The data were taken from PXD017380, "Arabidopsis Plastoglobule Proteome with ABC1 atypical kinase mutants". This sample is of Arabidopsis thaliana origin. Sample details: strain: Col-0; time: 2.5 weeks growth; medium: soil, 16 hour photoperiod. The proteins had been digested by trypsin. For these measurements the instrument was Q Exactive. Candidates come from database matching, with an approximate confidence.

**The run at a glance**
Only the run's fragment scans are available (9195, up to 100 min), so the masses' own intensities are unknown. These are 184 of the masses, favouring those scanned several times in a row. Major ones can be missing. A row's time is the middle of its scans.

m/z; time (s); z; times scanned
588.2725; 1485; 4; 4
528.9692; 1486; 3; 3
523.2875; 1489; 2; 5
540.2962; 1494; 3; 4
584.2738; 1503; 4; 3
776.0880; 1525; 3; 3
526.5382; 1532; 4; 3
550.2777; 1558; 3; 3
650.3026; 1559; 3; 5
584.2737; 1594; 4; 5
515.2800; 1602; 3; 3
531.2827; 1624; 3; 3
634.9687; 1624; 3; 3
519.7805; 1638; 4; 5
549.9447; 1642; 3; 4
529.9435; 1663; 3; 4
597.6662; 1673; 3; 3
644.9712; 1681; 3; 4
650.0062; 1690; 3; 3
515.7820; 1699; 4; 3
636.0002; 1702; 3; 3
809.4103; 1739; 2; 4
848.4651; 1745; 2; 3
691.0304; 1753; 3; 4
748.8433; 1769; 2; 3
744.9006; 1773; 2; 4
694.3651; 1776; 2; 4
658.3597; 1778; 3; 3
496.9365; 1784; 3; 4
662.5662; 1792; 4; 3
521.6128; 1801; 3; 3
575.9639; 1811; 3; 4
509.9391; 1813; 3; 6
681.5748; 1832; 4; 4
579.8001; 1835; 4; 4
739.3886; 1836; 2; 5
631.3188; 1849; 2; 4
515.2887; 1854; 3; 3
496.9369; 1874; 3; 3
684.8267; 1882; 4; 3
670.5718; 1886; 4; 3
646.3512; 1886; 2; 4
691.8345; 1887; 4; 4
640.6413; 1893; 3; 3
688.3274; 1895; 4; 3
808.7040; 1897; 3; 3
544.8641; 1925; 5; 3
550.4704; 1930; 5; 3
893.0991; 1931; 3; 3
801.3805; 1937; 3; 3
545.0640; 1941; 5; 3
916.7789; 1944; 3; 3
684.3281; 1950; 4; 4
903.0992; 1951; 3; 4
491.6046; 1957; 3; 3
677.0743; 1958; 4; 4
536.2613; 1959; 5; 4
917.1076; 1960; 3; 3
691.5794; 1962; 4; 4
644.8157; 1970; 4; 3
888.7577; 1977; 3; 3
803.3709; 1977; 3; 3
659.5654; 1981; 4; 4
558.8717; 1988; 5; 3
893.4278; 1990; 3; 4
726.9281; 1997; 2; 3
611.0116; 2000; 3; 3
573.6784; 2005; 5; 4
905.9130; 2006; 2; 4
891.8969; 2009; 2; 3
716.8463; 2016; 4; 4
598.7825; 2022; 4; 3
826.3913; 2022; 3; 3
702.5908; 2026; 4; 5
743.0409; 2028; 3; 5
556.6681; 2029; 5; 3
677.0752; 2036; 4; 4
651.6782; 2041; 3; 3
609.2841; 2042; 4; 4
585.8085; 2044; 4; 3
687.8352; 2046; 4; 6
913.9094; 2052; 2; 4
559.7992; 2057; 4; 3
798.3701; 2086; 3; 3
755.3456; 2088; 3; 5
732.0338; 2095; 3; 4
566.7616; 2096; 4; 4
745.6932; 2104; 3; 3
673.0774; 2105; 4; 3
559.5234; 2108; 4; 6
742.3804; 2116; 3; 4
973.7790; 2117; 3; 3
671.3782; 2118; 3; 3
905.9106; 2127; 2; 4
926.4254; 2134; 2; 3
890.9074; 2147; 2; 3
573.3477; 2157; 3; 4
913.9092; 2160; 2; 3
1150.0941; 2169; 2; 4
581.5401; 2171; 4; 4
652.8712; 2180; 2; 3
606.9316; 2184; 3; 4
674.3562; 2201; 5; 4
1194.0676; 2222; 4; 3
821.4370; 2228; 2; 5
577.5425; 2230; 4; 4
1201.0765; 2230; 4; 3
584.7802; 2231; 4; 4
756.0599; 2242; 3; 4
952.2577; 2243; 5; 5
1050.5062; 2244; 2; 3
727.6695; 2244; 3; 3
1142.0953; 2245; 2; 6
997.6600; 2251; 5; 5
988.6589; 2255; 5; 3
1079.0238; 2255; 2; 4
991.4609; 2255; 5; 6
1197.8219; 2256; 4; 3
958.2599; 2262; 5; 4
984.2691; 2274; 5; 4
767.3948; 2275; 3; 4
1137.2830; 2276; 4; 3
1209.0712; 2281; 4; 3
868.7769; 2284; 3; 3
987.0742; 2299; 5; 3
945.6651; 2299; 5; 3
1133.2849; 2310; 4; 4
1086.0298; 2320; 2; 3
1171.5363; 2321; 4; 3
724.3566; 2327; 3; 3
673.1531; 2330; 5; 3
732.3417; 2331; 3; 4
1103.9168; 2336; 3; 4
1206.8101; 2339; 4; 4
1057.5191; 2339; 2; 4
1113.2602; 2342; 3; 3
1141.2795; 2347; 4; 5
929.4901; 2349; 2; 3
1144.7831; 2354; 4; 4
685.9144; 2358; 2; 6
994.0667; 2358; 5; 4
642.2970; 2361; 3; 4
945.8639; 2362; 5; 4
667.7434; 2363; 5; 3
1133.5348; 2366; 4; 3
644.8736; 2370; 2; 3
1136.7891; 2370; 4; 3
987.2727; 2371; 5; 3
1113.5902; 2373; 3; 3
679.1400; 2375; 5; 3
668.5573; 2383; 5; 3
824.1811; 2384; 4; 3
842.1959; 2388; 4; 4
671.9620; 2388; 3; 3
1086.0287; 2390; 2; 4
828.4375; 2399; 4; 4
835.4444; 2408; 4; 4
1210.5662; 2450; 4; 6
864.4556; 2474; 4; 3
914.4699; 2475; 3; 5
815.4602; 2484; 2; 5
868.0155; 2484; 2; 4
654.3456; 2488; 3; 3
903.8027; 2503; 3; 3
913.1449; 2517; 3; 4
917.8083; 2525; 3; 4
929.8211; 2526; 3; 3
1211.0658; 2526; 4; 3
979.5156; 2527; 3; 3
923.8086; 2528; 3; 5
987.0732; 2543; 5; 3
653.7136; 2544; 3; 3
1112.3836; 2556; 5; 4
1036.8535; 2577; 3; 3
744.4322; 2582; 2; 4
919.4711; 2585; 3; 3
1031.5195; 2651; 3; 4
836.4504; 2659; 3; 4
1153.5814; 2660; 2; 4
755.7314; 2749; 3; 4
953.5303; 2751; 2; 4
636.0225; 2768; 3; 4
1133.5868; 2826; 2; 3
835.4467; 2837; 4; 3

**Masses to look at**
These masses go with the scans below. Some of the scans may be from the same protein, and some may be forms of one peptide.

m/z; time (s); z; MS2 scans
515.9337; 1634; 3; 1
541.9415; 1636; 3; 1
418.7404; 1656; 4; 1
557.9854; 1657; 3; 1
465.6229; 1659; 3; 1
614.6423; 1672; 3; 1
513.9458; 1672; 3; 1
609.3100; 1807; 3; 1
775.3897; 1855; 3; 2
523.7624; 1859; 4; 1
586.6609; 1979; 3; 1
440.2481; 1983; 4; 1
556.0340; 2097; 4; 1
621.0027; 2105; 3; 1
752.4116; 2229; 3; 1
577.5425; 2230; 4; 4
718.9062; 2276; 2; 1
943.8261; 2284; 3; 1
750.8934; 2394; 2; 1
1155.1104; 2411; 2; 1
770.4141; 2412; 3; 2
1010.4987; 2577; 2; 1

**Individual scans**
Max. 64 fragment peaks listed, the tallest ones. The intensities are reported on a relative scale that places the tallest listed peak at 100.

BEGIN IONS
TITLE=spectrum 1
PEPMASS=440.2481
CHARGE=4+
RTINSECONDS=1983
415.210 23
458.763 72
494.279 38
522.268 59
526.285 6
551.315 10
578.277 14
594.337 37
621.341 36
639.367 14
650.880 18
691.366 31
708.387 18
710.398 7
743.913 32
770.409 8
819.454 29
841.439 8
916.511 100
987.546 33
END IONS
Top candidate: ISAADLSLAPKLYHMK (99%)
Fragment assignments: [(415.210, "y3"), (578.277, "y4"), (691.366, "y5"), (819.454, "y6"), (916.511, "y7"), (458.763, "y7^2+"), (987.546, "y8"), (494.279, "y8^2+"), (594.337, "y10^2+"), (650.880, "y11^2+"), (708.387, "y12^2+"), (743.913, "y13^2+"), (639.367, "int. PKLYH"), (770.409, "int. PKLYHM")]

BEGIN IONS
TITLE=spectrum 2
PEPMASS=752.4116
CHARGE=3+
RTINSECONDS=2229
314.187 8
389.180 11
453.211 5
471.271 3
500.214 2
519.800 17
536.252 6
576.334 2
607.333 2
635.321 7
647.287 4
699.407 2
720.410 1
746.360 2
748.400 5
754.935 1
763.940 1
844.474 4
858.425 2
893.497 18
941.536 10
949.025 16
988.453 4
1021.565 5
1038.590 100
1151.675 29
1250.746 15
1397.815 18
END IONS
Top candidate: AGNVQPYQFVLPPNWKQLR (90%)
Fragment assignments: [(844.474, "y6"), (941.536, "y7"), (471.271, "y7^2+"), (1038.590, "y8"), (519.800, "y8^2+"), (1151.675, "y9"), (576.334, "y9^2+"), (1250.746, "y10"), (1397.815, "y11"), (699.407, "y11^2+"), (893.497, "y14^2+"), (858.425, "b8"), (1021.565, "y8-17"), (754.935, "y12-17^2+"), (949.025, "y15-17^2+"), (453.211, "b5-17"), (988.453, "b9-17"), (536.252, "int. PYQF"), (635.321, "int. PYQFV")]

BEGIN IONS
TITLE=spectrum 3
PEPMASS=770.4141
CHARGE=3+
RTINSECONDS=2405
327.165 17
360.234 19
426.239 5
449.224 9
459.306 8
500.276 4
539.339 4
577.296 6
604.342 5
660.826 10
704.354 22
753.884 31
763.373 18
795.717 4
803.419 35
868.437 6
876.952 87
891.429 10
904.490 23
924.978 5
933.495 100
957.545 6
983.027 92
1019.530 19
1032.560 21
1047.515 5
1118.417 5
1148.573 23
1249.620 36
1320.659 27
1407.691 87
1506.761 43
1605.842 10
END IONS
Top candidate: GSTVVLFVVSATEKQWQSSQK (99%)
Fragment assignments: [(577.296, "y5"), (763.373, "y6"), (891.429, "y7"), (1019.530, "y8"), (1148.573, "y9"), (1249.620, "y10"), (1320.659, "y11"), (1407.691, "y12"), (704.354, "y12^2+"), (1506.761, "y13"), (753.884, "y13^2+"), (1605.842, "y14"), (803.419, "y14^2+"), (876.952, "y15^2+"), (933.495, "y16^2+"), (983.027, "y17^2+"), (1032.560, "y18^2+"), (868.437, "y15-17^2+"), (924.978, "y16-17^2+"), (327.165, "b4-18"), (426.239, "b5-18")]

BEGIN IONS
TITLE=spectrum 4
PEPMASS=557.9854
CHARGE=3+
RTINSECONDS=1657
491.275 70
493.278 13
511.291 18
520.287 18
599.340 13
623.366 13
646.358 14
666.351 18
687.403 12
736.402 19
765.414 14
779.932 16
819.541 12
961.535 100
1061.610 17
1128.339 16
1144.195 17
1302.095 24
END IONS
Top candidate: ISPEGKVPVVKFDEK (90%)
Fragment assignments: [(666.351, "y5"), (765.414, "y6"), (961.535, "y8"), (623.366, "y11^2+"), (736.402, "y13^2+"), (491.275, "y13^3+"), (779.932, "y14^2+"), (520.287, "y14^3+"), (511.291, "int. PEGKV")]

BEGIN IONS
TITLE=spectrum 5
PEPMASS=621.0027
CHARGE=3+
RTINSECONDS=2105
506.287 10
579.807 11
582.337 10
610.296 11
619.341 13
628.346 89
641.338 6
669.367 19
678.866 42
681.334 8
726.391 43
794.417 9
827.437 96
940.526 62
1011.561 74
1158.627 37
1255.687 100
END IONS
Top candidate: YVLETPFALTGSHNLAK (99%)
Fragment assignments: [(582.337, "y5"), (669.367, "y6"), (726.391, "y7"), (827.437, "y8"), (940.526, "y9"), (1011.561, "y10"), (506.287, "y10^2+"), (1158.627, "y11"), (1255.687, "y12"), (628.346, "y12^2+"), (678.866, "y13^2+"), (619.341, "y12-18^2+")]

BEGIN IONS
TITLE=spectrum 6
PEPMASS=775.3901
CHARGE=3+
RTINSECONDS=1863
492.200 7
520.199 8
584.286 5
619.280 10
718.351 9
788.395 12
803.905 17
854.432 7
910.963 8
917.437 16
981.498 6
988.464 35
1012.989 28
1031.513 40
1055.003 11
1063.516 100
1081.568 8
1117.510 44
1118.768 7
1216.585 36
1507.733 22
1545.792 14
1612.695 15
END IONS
Top candidate: VVTGM(ox)DVVYKVEAEGNQSGTPK (99%)
Fragment assignments: [(788.395, "y8"), (917.437, "y9"), (988.464, "y10"), (1117.510, "y11"), (1216.585, "y12"), (1507.733, "y14"), (803.905, "y15^2+"), (910.963, "y17^2+"), (1012.989, "y19^2+"), (1063.516, "y20^2+"), (619.280, "b6"), (718.351, "b7"), (854.432, "b16^2+"), (1031.513, "y20-64^2+"), (1055.003, "y20-17^2+")]

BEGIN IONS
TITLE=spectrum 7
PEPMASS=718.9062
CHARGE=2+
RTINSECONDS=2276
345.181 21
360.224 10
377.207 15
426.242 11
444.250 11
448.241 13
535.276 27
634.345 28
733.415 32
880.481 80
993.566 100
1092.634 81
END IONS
Compared with scan 3, this peptide measures about 872.42 Da lighter. Shifted by that mass: scan 3's y10 to 377.207 (y3 here), y11 to 448.241 (y4 here), y12 to 535.276 (y5 here), y13 to 634.345 (y6 here), y14 to 733.415 (y7 here).
Top candidate: GSTVVLFVVSATEK (99%)
Fragment assignments: [(377.207, "y3"), (448.241, "y4"), (535.276, "y5"), (634.345, "y6"), (733.415, "y7"), (880.481, "y8"), (993.566, "y9"), (1092.634, "y10"), (345.181, "b4"), (444.250, "b5"), (426.242, "b5-18")]

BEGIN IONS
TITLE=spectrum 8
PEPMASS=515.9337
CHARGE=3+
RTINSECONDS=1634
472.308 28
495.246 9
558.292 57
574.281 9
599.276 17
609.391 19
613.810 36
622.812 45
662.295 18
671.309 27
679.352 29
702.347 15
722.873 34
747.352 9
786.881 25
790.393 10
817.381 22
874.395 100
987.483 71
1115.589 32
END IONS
Top candidate: TSIEKIGDQTYYK (99%)
Fragment assignments: [(574.281, "y4"), (702.347, "y5"), (817.381, "y6"), (874.395, "y7"), (987.483, "y8"), (1115.589, "y9"), (558.292, "y9^2+"), (622.812, "y10^2+"), (679.352, "y11^2+"), (722.873, "y12^2+"), (613.810, "y10-18^2+")]

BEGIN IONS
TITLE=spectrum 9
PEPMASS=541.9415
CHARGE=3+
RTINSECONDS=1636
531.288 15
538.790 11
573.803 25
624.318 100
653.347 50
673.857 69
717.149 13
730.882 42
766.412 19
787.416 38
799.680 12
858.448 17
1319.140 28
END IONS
Top candidate: YNVTATLQC(cam)AGNRR (90%)
Fragment assignments: [(573.803, "y10^2+"), (624.318, "y11^2+"), (673.857, "y12^2+"), (730.882, "y13^2+")]

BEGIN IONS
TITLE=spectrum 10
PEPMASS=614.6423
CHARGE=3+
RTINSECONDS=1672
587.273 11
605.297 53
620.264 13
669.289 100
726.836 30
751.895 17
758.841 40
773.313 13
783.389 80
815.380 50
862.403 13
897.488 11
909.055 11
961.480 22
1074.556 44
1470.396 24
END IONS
Top candidate: VLLTM(ox)EEKNVPYDM(ox)K (90%)
Fragment assignments: [(669.289, "y5"), (758.841, "y12^2+"), (815.380, "y13^2+"), (1074.556, "b9"), (605.297, "y5-64"), (726.836, "y12-64^2+")]

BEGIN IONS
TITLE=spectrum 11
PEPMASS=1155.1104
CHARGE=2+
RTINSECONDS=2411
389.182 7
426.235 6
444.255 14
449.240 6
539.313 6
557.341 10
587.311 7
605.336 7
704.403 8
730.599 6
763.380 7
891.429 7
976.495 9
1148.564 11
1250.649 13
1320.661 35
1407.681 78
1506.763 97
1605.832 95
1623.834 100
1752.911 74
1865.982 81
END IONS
Same neutral mass as scan 3, in a different charge state and at about the same time. Recurring here: scan 3's y6, y7, y9, y11, y12, y13 and y14.
Top candidate: GSTVVLFVVSATEKQWQSSQK (99%)
Fragment assignments: [(449.240, "y4"), (763.380, "y6"), (891.429, "y7"), (1148.564, "y9"), (1320.661, "y11"), (1407.681, "y12"), (1506.763, "y13"), (1605.832, "y14"), (1752.911, "y15"), (1865.982, "y16"), (444.255, "b5"), (557.341, "b6"), (704.403, "b7"), (426.235, "b5-18"), (539.313, "b6-18")]

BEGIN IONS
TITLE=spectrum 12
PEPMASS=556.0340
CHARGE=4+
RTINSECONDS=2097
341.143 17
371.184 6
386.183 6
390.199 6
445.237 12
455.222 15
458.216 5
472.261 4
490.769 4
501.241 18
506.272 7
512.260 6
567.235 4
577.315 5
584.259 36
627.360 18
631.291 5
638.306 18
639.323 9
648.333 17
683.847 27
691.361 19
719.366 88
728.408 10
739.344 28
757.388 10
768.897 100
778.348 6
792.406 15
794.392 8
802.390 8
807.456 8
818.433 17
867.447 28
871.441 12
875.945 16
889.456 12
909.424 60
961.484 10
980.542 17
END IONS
Top candidate: DALGNDVVAAEWLKTHGPGDR (99%)
Fragment assignments: [(501.241, "y5"), (638.306, "y6"), (739.344, "y7"), (867.447, "y8"), (980.542, "y9"), (490.769, "y9^2+"), (648.333, "y11^2+"), (683.847, "y12^2+"), (719.366, "y13^2+"), (768.897, "y14^2+"), (818.433, "y15^2+"), (875.945, "y16^2+"), (961.484, "y18^2+"), (792.406, "b15^2+"), (889.456, "b17^2+"), (639.323, "y11-18^2+"), (909.424, "b10-17")]

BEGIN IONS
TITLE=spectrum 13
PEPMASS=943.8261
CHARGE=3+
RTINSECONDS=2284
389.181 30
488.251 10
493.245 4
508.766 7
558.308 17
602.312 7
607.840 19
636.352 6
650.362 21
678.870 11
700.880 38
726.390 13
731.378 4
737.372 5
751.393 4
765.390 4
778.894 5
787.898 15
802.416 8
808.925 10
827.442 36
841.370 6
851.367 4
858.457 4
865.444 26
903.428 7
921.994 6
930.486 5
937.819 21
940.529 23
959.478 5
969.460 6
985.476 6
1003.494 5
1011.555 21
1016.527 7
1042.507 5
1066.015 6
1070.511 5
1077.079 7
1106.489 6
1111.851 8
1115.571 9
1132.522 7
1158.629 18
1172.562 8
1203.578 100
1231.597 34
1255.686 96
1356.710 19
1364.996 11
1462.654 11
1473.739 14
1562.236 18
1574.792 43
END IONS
Relative to scan 5, this peptide measures about 968.47 Da heavier. Recurring here: scan 5's y7, y8, y9, y10, y11, y12 and y13^2+.
Top candidate: IGDQTYYKYVLETPFALTGSHNLAK (90%)
Fragment assignments: [(726.390, "y7"), (827.442, "y8"), (940.529, "y9"), (1011.555, "y10"), (1158.629, "y11"), (1255.686, "y12"), (1356.710, "y13"), (678.870, "y13^2+"), (841.370, "b7"), (969.460, "b8"), (1132.522, "b9"), (1231.597, "b10"), (1473.739, "b12"), (737.372, "b12^2+"), (1574.792, "b13"), (787.898, "b13^2+"), (921.994, "y17-18^2+"), (778.894, "b13-18^2+"), (1115.571, "b20-18^2+"), (937.819, "p-18^3+")]

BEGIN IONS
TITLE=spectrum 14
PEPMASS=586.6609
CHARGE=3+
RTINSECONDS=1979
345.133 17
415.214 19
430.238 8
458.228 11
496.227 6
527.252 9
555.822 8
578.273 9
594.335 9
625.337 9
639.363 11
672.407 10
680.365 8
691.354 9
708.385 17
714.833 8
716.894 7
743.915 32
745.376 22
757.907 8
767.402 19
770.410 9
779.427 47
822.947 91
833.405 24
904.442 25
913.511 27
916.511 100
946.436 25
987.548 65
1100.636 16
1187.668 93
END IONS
Same neutral mass as scan 1, in a different charge state and at about the same time. Shared peaks include that scan's y3, y4, y5, y7, y8, y10^2+, y12^2+ and y13^2+.
Top candidate: ISAADLSLAPKLYHMK (99%)
Fragment assignments: [(415.214, "y3"), (578.273, "y4"), (691.354, "y5"), (916.511, "y7"), (987.548, "y8"), (1100.636, "y9"), (1187.668, "y10"), (594.335, "y10^2+"), (708.385, "y12^2+"), (743.915, "y13^2+"), (779.427, "y14^2+"), (822.947, "y15^2+"), (458.228, "b5"), (639.363, "int. PKLYH"), (770.410, "int. PKLYHM")]

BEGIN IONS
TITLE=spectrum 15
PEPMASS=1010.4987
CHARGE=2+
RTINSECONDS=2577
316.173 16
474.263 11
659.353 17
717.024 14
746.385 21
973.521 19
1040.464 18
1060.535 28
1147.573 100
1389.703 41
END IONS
Top candidate: MALWEEISSNLSAEGINR (90%)
Fragment assignments: [(659.353, "y6"), (746.385, "y7"), (973.521, "y9"), (1060.535, "y10"), (1147.573, "y11"), (1389.703, "y13"), (316.173, "b3")]

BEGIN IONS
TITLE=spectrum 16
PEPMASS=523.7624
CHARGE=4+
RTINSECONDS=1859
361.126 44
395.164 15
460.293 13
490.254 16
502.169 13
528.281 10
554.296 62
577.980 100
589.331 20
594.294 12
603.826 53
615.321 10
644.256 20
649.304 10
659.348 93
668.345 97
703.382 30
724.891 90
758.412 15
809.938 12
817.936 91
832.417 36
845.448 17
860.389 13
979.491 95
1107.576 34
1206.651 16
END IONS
Top candidate: C(cam)AEPWIEVKFENEKQGK (99%)
Fragment assignments: [(460.293, "y4"), (589.331, "y5"), (703.382, "y6"), (832.417, "y7"), (979.491, "y8"), (490.254, "y8^2+"), (1107.576, "y9"), (554.296, "y9^2+"), (1206.651, "y10"), (603.826, "y10^2+"), (668.345, "y11^2+"), (724.891, "y12^2+"), (817.936, "y13^2+"), (577.980, "y14^3+"), (644.256, "b5"), (649.304, "b16^3+"), (659.348, "y11-18^2+"), (528.281, "int. WIEV")]

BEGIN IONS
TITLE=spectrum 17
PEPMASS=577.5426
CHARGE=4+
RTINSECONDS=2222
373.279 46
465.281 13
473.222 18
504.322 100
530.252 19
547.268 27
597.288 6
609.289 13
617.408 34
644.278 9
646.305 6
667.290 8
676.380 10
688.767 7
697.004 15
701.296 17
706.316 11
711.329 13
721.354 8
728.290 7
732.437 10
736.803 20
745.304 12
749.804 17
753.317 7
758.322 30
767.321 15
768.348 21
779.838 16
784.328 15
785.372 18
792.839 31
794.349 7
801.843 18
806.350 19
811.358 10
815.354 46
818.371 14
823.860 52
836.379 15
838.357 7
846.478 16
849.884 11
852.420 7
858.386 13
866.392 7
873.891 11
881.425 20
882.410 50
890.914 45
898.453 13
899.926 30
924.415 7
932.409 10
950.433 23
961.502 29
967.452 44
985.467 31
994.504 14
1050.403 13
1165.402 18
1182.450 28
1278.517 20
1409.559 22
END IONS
Top candidate: unassigned

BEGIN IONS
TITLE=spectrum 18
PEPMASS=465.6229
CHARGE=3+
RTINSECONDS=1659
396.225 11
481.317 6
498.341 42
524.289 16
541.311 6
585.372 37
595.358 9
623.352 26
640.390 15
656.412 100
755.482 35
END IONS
Top candidate: QGKVQVVASPLIR (90%)
Fragment assignments: [(498.341, "y4"), (585.372, "y5"), (656.412, "y6"), (755.482, "y7"), (541.311, "b5"), (481.317, "y4-17"), (396.225, "b4-17"), (524.289, "b5-17"), (623.352, "b6-17")]

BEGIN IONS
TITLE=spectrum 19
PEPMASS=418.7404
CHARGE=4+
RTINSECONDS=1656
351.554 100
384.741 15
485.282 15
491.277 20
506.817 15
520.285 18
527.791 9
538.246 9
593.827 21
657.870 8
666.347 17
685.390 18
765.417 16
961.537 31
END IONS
The same neutral mass as scan 4, at another charge and at about the same time. The peaks in common include scan 4's y5, y6, y8, y13^3+ and y14^3+.
Top candidate: ISPEGKVPVVKFDEK (90%)
Fragment assignments: [(538.246, "y4"), (666.347, "y5"), (765.417, "y6"), (961.537, "y8"), (491.277, "y13^3+"), (520.285, "y14^3+")]

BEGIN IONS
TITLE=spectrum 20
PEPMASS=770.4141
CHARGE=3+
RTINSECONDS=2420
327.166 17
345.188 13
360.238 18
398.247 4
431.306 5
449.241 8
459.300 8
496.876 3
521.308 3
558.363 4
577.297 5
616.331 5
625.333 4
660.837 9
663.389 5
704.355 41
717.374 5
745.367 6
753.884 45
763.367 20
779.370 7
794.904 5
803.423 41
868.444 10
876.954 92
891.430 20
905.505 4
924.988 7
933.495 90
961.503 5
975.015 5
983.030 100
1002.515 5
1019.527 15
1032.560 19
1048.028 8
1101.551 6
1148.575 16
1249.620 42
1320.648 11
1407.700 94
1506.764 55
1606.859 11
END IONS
The same precursor as scan 3 and at about the same time. Shared peaks include scan 3's y12^2+, y13, y13^2+, y14^2+, y15^2+, y16^2+, y17^2+ and y18^2+.
Top candidate: GSTVVLFVVSATEKQWQSSQK (99%)
Fragment assignments: [(449.241, "y4"), (577.297, "y5"), (763.367, "y6"), (891.430, "y7"), (1019.527, "y8"), (1148.575, "y9"), (1249.620, "y10"), (1320.648, "y11"), (660.837, "y11^2+"), (1407.700, "y12"), (704.355, "y12^2+"), (1506.764, "y13"), (753.884, "y13^2+"), (803.423, "y14^2+"), (876.954, "y15^2+"), (933.495, "y16^2+"), (983.030, "y17^2+"), (1032.560, "y18^2+"), (745.367, "y6-18"), (1002.515, "y8-17"), (794.904, "y14-17^2+"), (868.444, "y15-17^2+"), (924.988, "y16-17^2+"), (327.166, "b4-18"), (459.300, "int. VVLF")]

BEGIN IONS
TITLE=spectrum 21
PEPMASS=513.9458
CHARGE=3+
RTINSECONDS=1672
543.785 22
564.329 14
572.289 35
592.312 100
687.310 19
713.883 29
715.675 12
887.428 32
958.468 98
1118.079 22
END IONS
Top candidate: IKDPKASLDFYSR (99%)
Fragment assignments: [(572.289, "y4"), (687.310, "y5"), (887.428, "y7"), (958.468, "y8"), (543.785, "y9^2+"), (592.312, "y10^2+"), (713.883, "y12^2+")]

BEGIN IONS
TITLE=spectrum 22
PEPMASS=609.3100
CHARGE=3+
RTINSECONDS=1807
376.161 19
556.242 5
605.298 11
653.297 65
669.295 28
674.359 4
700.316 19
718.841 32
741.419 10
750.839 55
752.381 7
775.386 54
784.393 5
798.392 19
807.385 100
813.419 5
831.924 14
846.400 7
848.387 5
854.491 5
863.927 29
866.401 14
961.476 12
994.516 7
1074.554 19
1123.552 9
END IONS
Against scan 10, this peptide measures about 16.00 Da lighter. Recurring here: that scan's b9. Moved by the same mass, divided by the ion's charge: scan 10's y5 to 653.297, y12^2+ to 750.839, y13^2+ to 807.385.
Top candidate: VLLTM(ox)EEKNVPYDMK (99%)
Fragment assignments: [(556.242, "y4"), (653.297, "y5"), (866.401, "y7"), (994.516, "y8"), (1123.552, "y9"), (700.316, "y11^2+"), (750.839, "y12^2+"), (807.385, "y13^2+"), (863.927, "y14^2+"), (1074.554, "b9"), (376.161, "y3-17"), (848.387, "y7-18"), (718.841, "y12-64^2+"), (775.386, "y13-64^2+"), (831.924, "y14-64^2+")]

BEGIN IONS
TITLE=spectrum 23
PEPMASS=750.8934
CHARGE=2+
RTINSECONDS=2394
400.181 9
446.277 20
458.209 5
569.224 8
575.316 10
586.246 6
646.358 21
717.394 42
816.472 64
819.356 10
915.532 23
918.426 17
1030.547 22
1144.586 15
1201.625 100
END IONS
Top candidate: DALGNDVVAAEWLK (99%)
Fragment assignments: [(446.277, "y3"), (575.316, "y4"), (646.358, "y5"), (717.394, "y6"), (816.472, "y7"), (915.532, "y8"), (1030.547, "y9"), (1144.586, "y10"), (1201.625, "y11"), (586.246, "b6"), (569.224, "b6-17"), (400.181, "int. LGND")]

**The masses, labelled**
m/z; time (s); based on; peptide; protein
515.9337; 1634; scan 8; TSIEKIGDQTYYK; PPD6
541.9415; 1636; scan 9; YNVTATLQC(cam)AGNRR; SOX
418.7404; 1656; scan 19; ISPEGKVPVVKFDEK; DHAR3
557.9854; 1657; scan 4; ISPEGKVPVVKFDEK; DHAR3
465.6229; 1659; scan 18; QGKVQVVASPLIR; PPD6
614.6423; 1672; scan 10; VLLTM(ox)EEKNVPYDM(ox)K; DHAR3
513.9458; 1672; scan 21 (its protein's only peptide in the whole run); IKDPKASLDFYSR; At1g08110 (rests on one peptide)
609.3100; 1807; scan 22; VLLTM(ox)EEKNVPYDMK; DHAR3
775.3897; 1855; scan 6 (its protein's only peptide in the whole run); VVTGM(ox)DVVYKVEAEGNQSGTPK; CYP20-1 (rests on one peptide)
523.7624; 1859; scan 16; C(cam)AEPWIEVKFENEKQGK; PPD6
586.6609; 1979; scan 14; ISAADLSLAPKLYHMK; DHAR3
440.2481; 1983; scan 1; ISAADLSLAPKLYHMK; DHAR3
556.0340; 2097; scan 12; DALGNDVVAAEWLKTHGPGDR; petC
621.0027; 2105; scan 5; YVLETPFALTGSHNLAK; PPD6
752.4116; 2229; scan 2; AGNVQPYQFVLPPNWKQLR; PPD6
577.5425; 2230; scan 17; unknown; -
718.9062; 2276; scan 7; GSTVVLFVVSATEK; PPD6
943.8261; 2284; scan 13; IGDQTYYKYVLETPFALTGSHNLAK; PPD6
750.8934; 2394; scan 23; DALGNDVVAAEWLK; petC
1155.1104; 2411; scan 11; GSTVVLFVVSATEKQWQSSQK; PPD6
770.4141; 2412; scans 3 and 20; GSTVVLFVVSATEKQWQSSQK; PPD6
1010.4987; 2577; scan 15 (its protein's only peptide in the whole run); MALWEEISSNLSAEGINR; RNJ (rests on one peptide)

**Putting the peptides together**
- Scans 1, 4, 10, 14, 19 and 22: 3 peptides of Glutathione S-transferase DHAR3, chloroplastic (DHAR3, Q8LE52). These scans cover residues 72-86, 100-114 and 192-207 of its 258 residues.
- Scans 2, 3, 5, 7, 8, 11, 13, 16, 18 and 20: 8 peptides of PsbP domain-containing protein 6, chloroplastic (PPD6, Q9LXX5). These scans cover residues 100-118, 132-158, 197-226 and 231-251 of its 262 residues.
- Scans 12 and 23: 2 peptides of Cytochrome b6-f complex iron-sulfur subunit, chloroplastic (petC, Q9ZR03). These scans cover residues 107-127 of its 229 residues.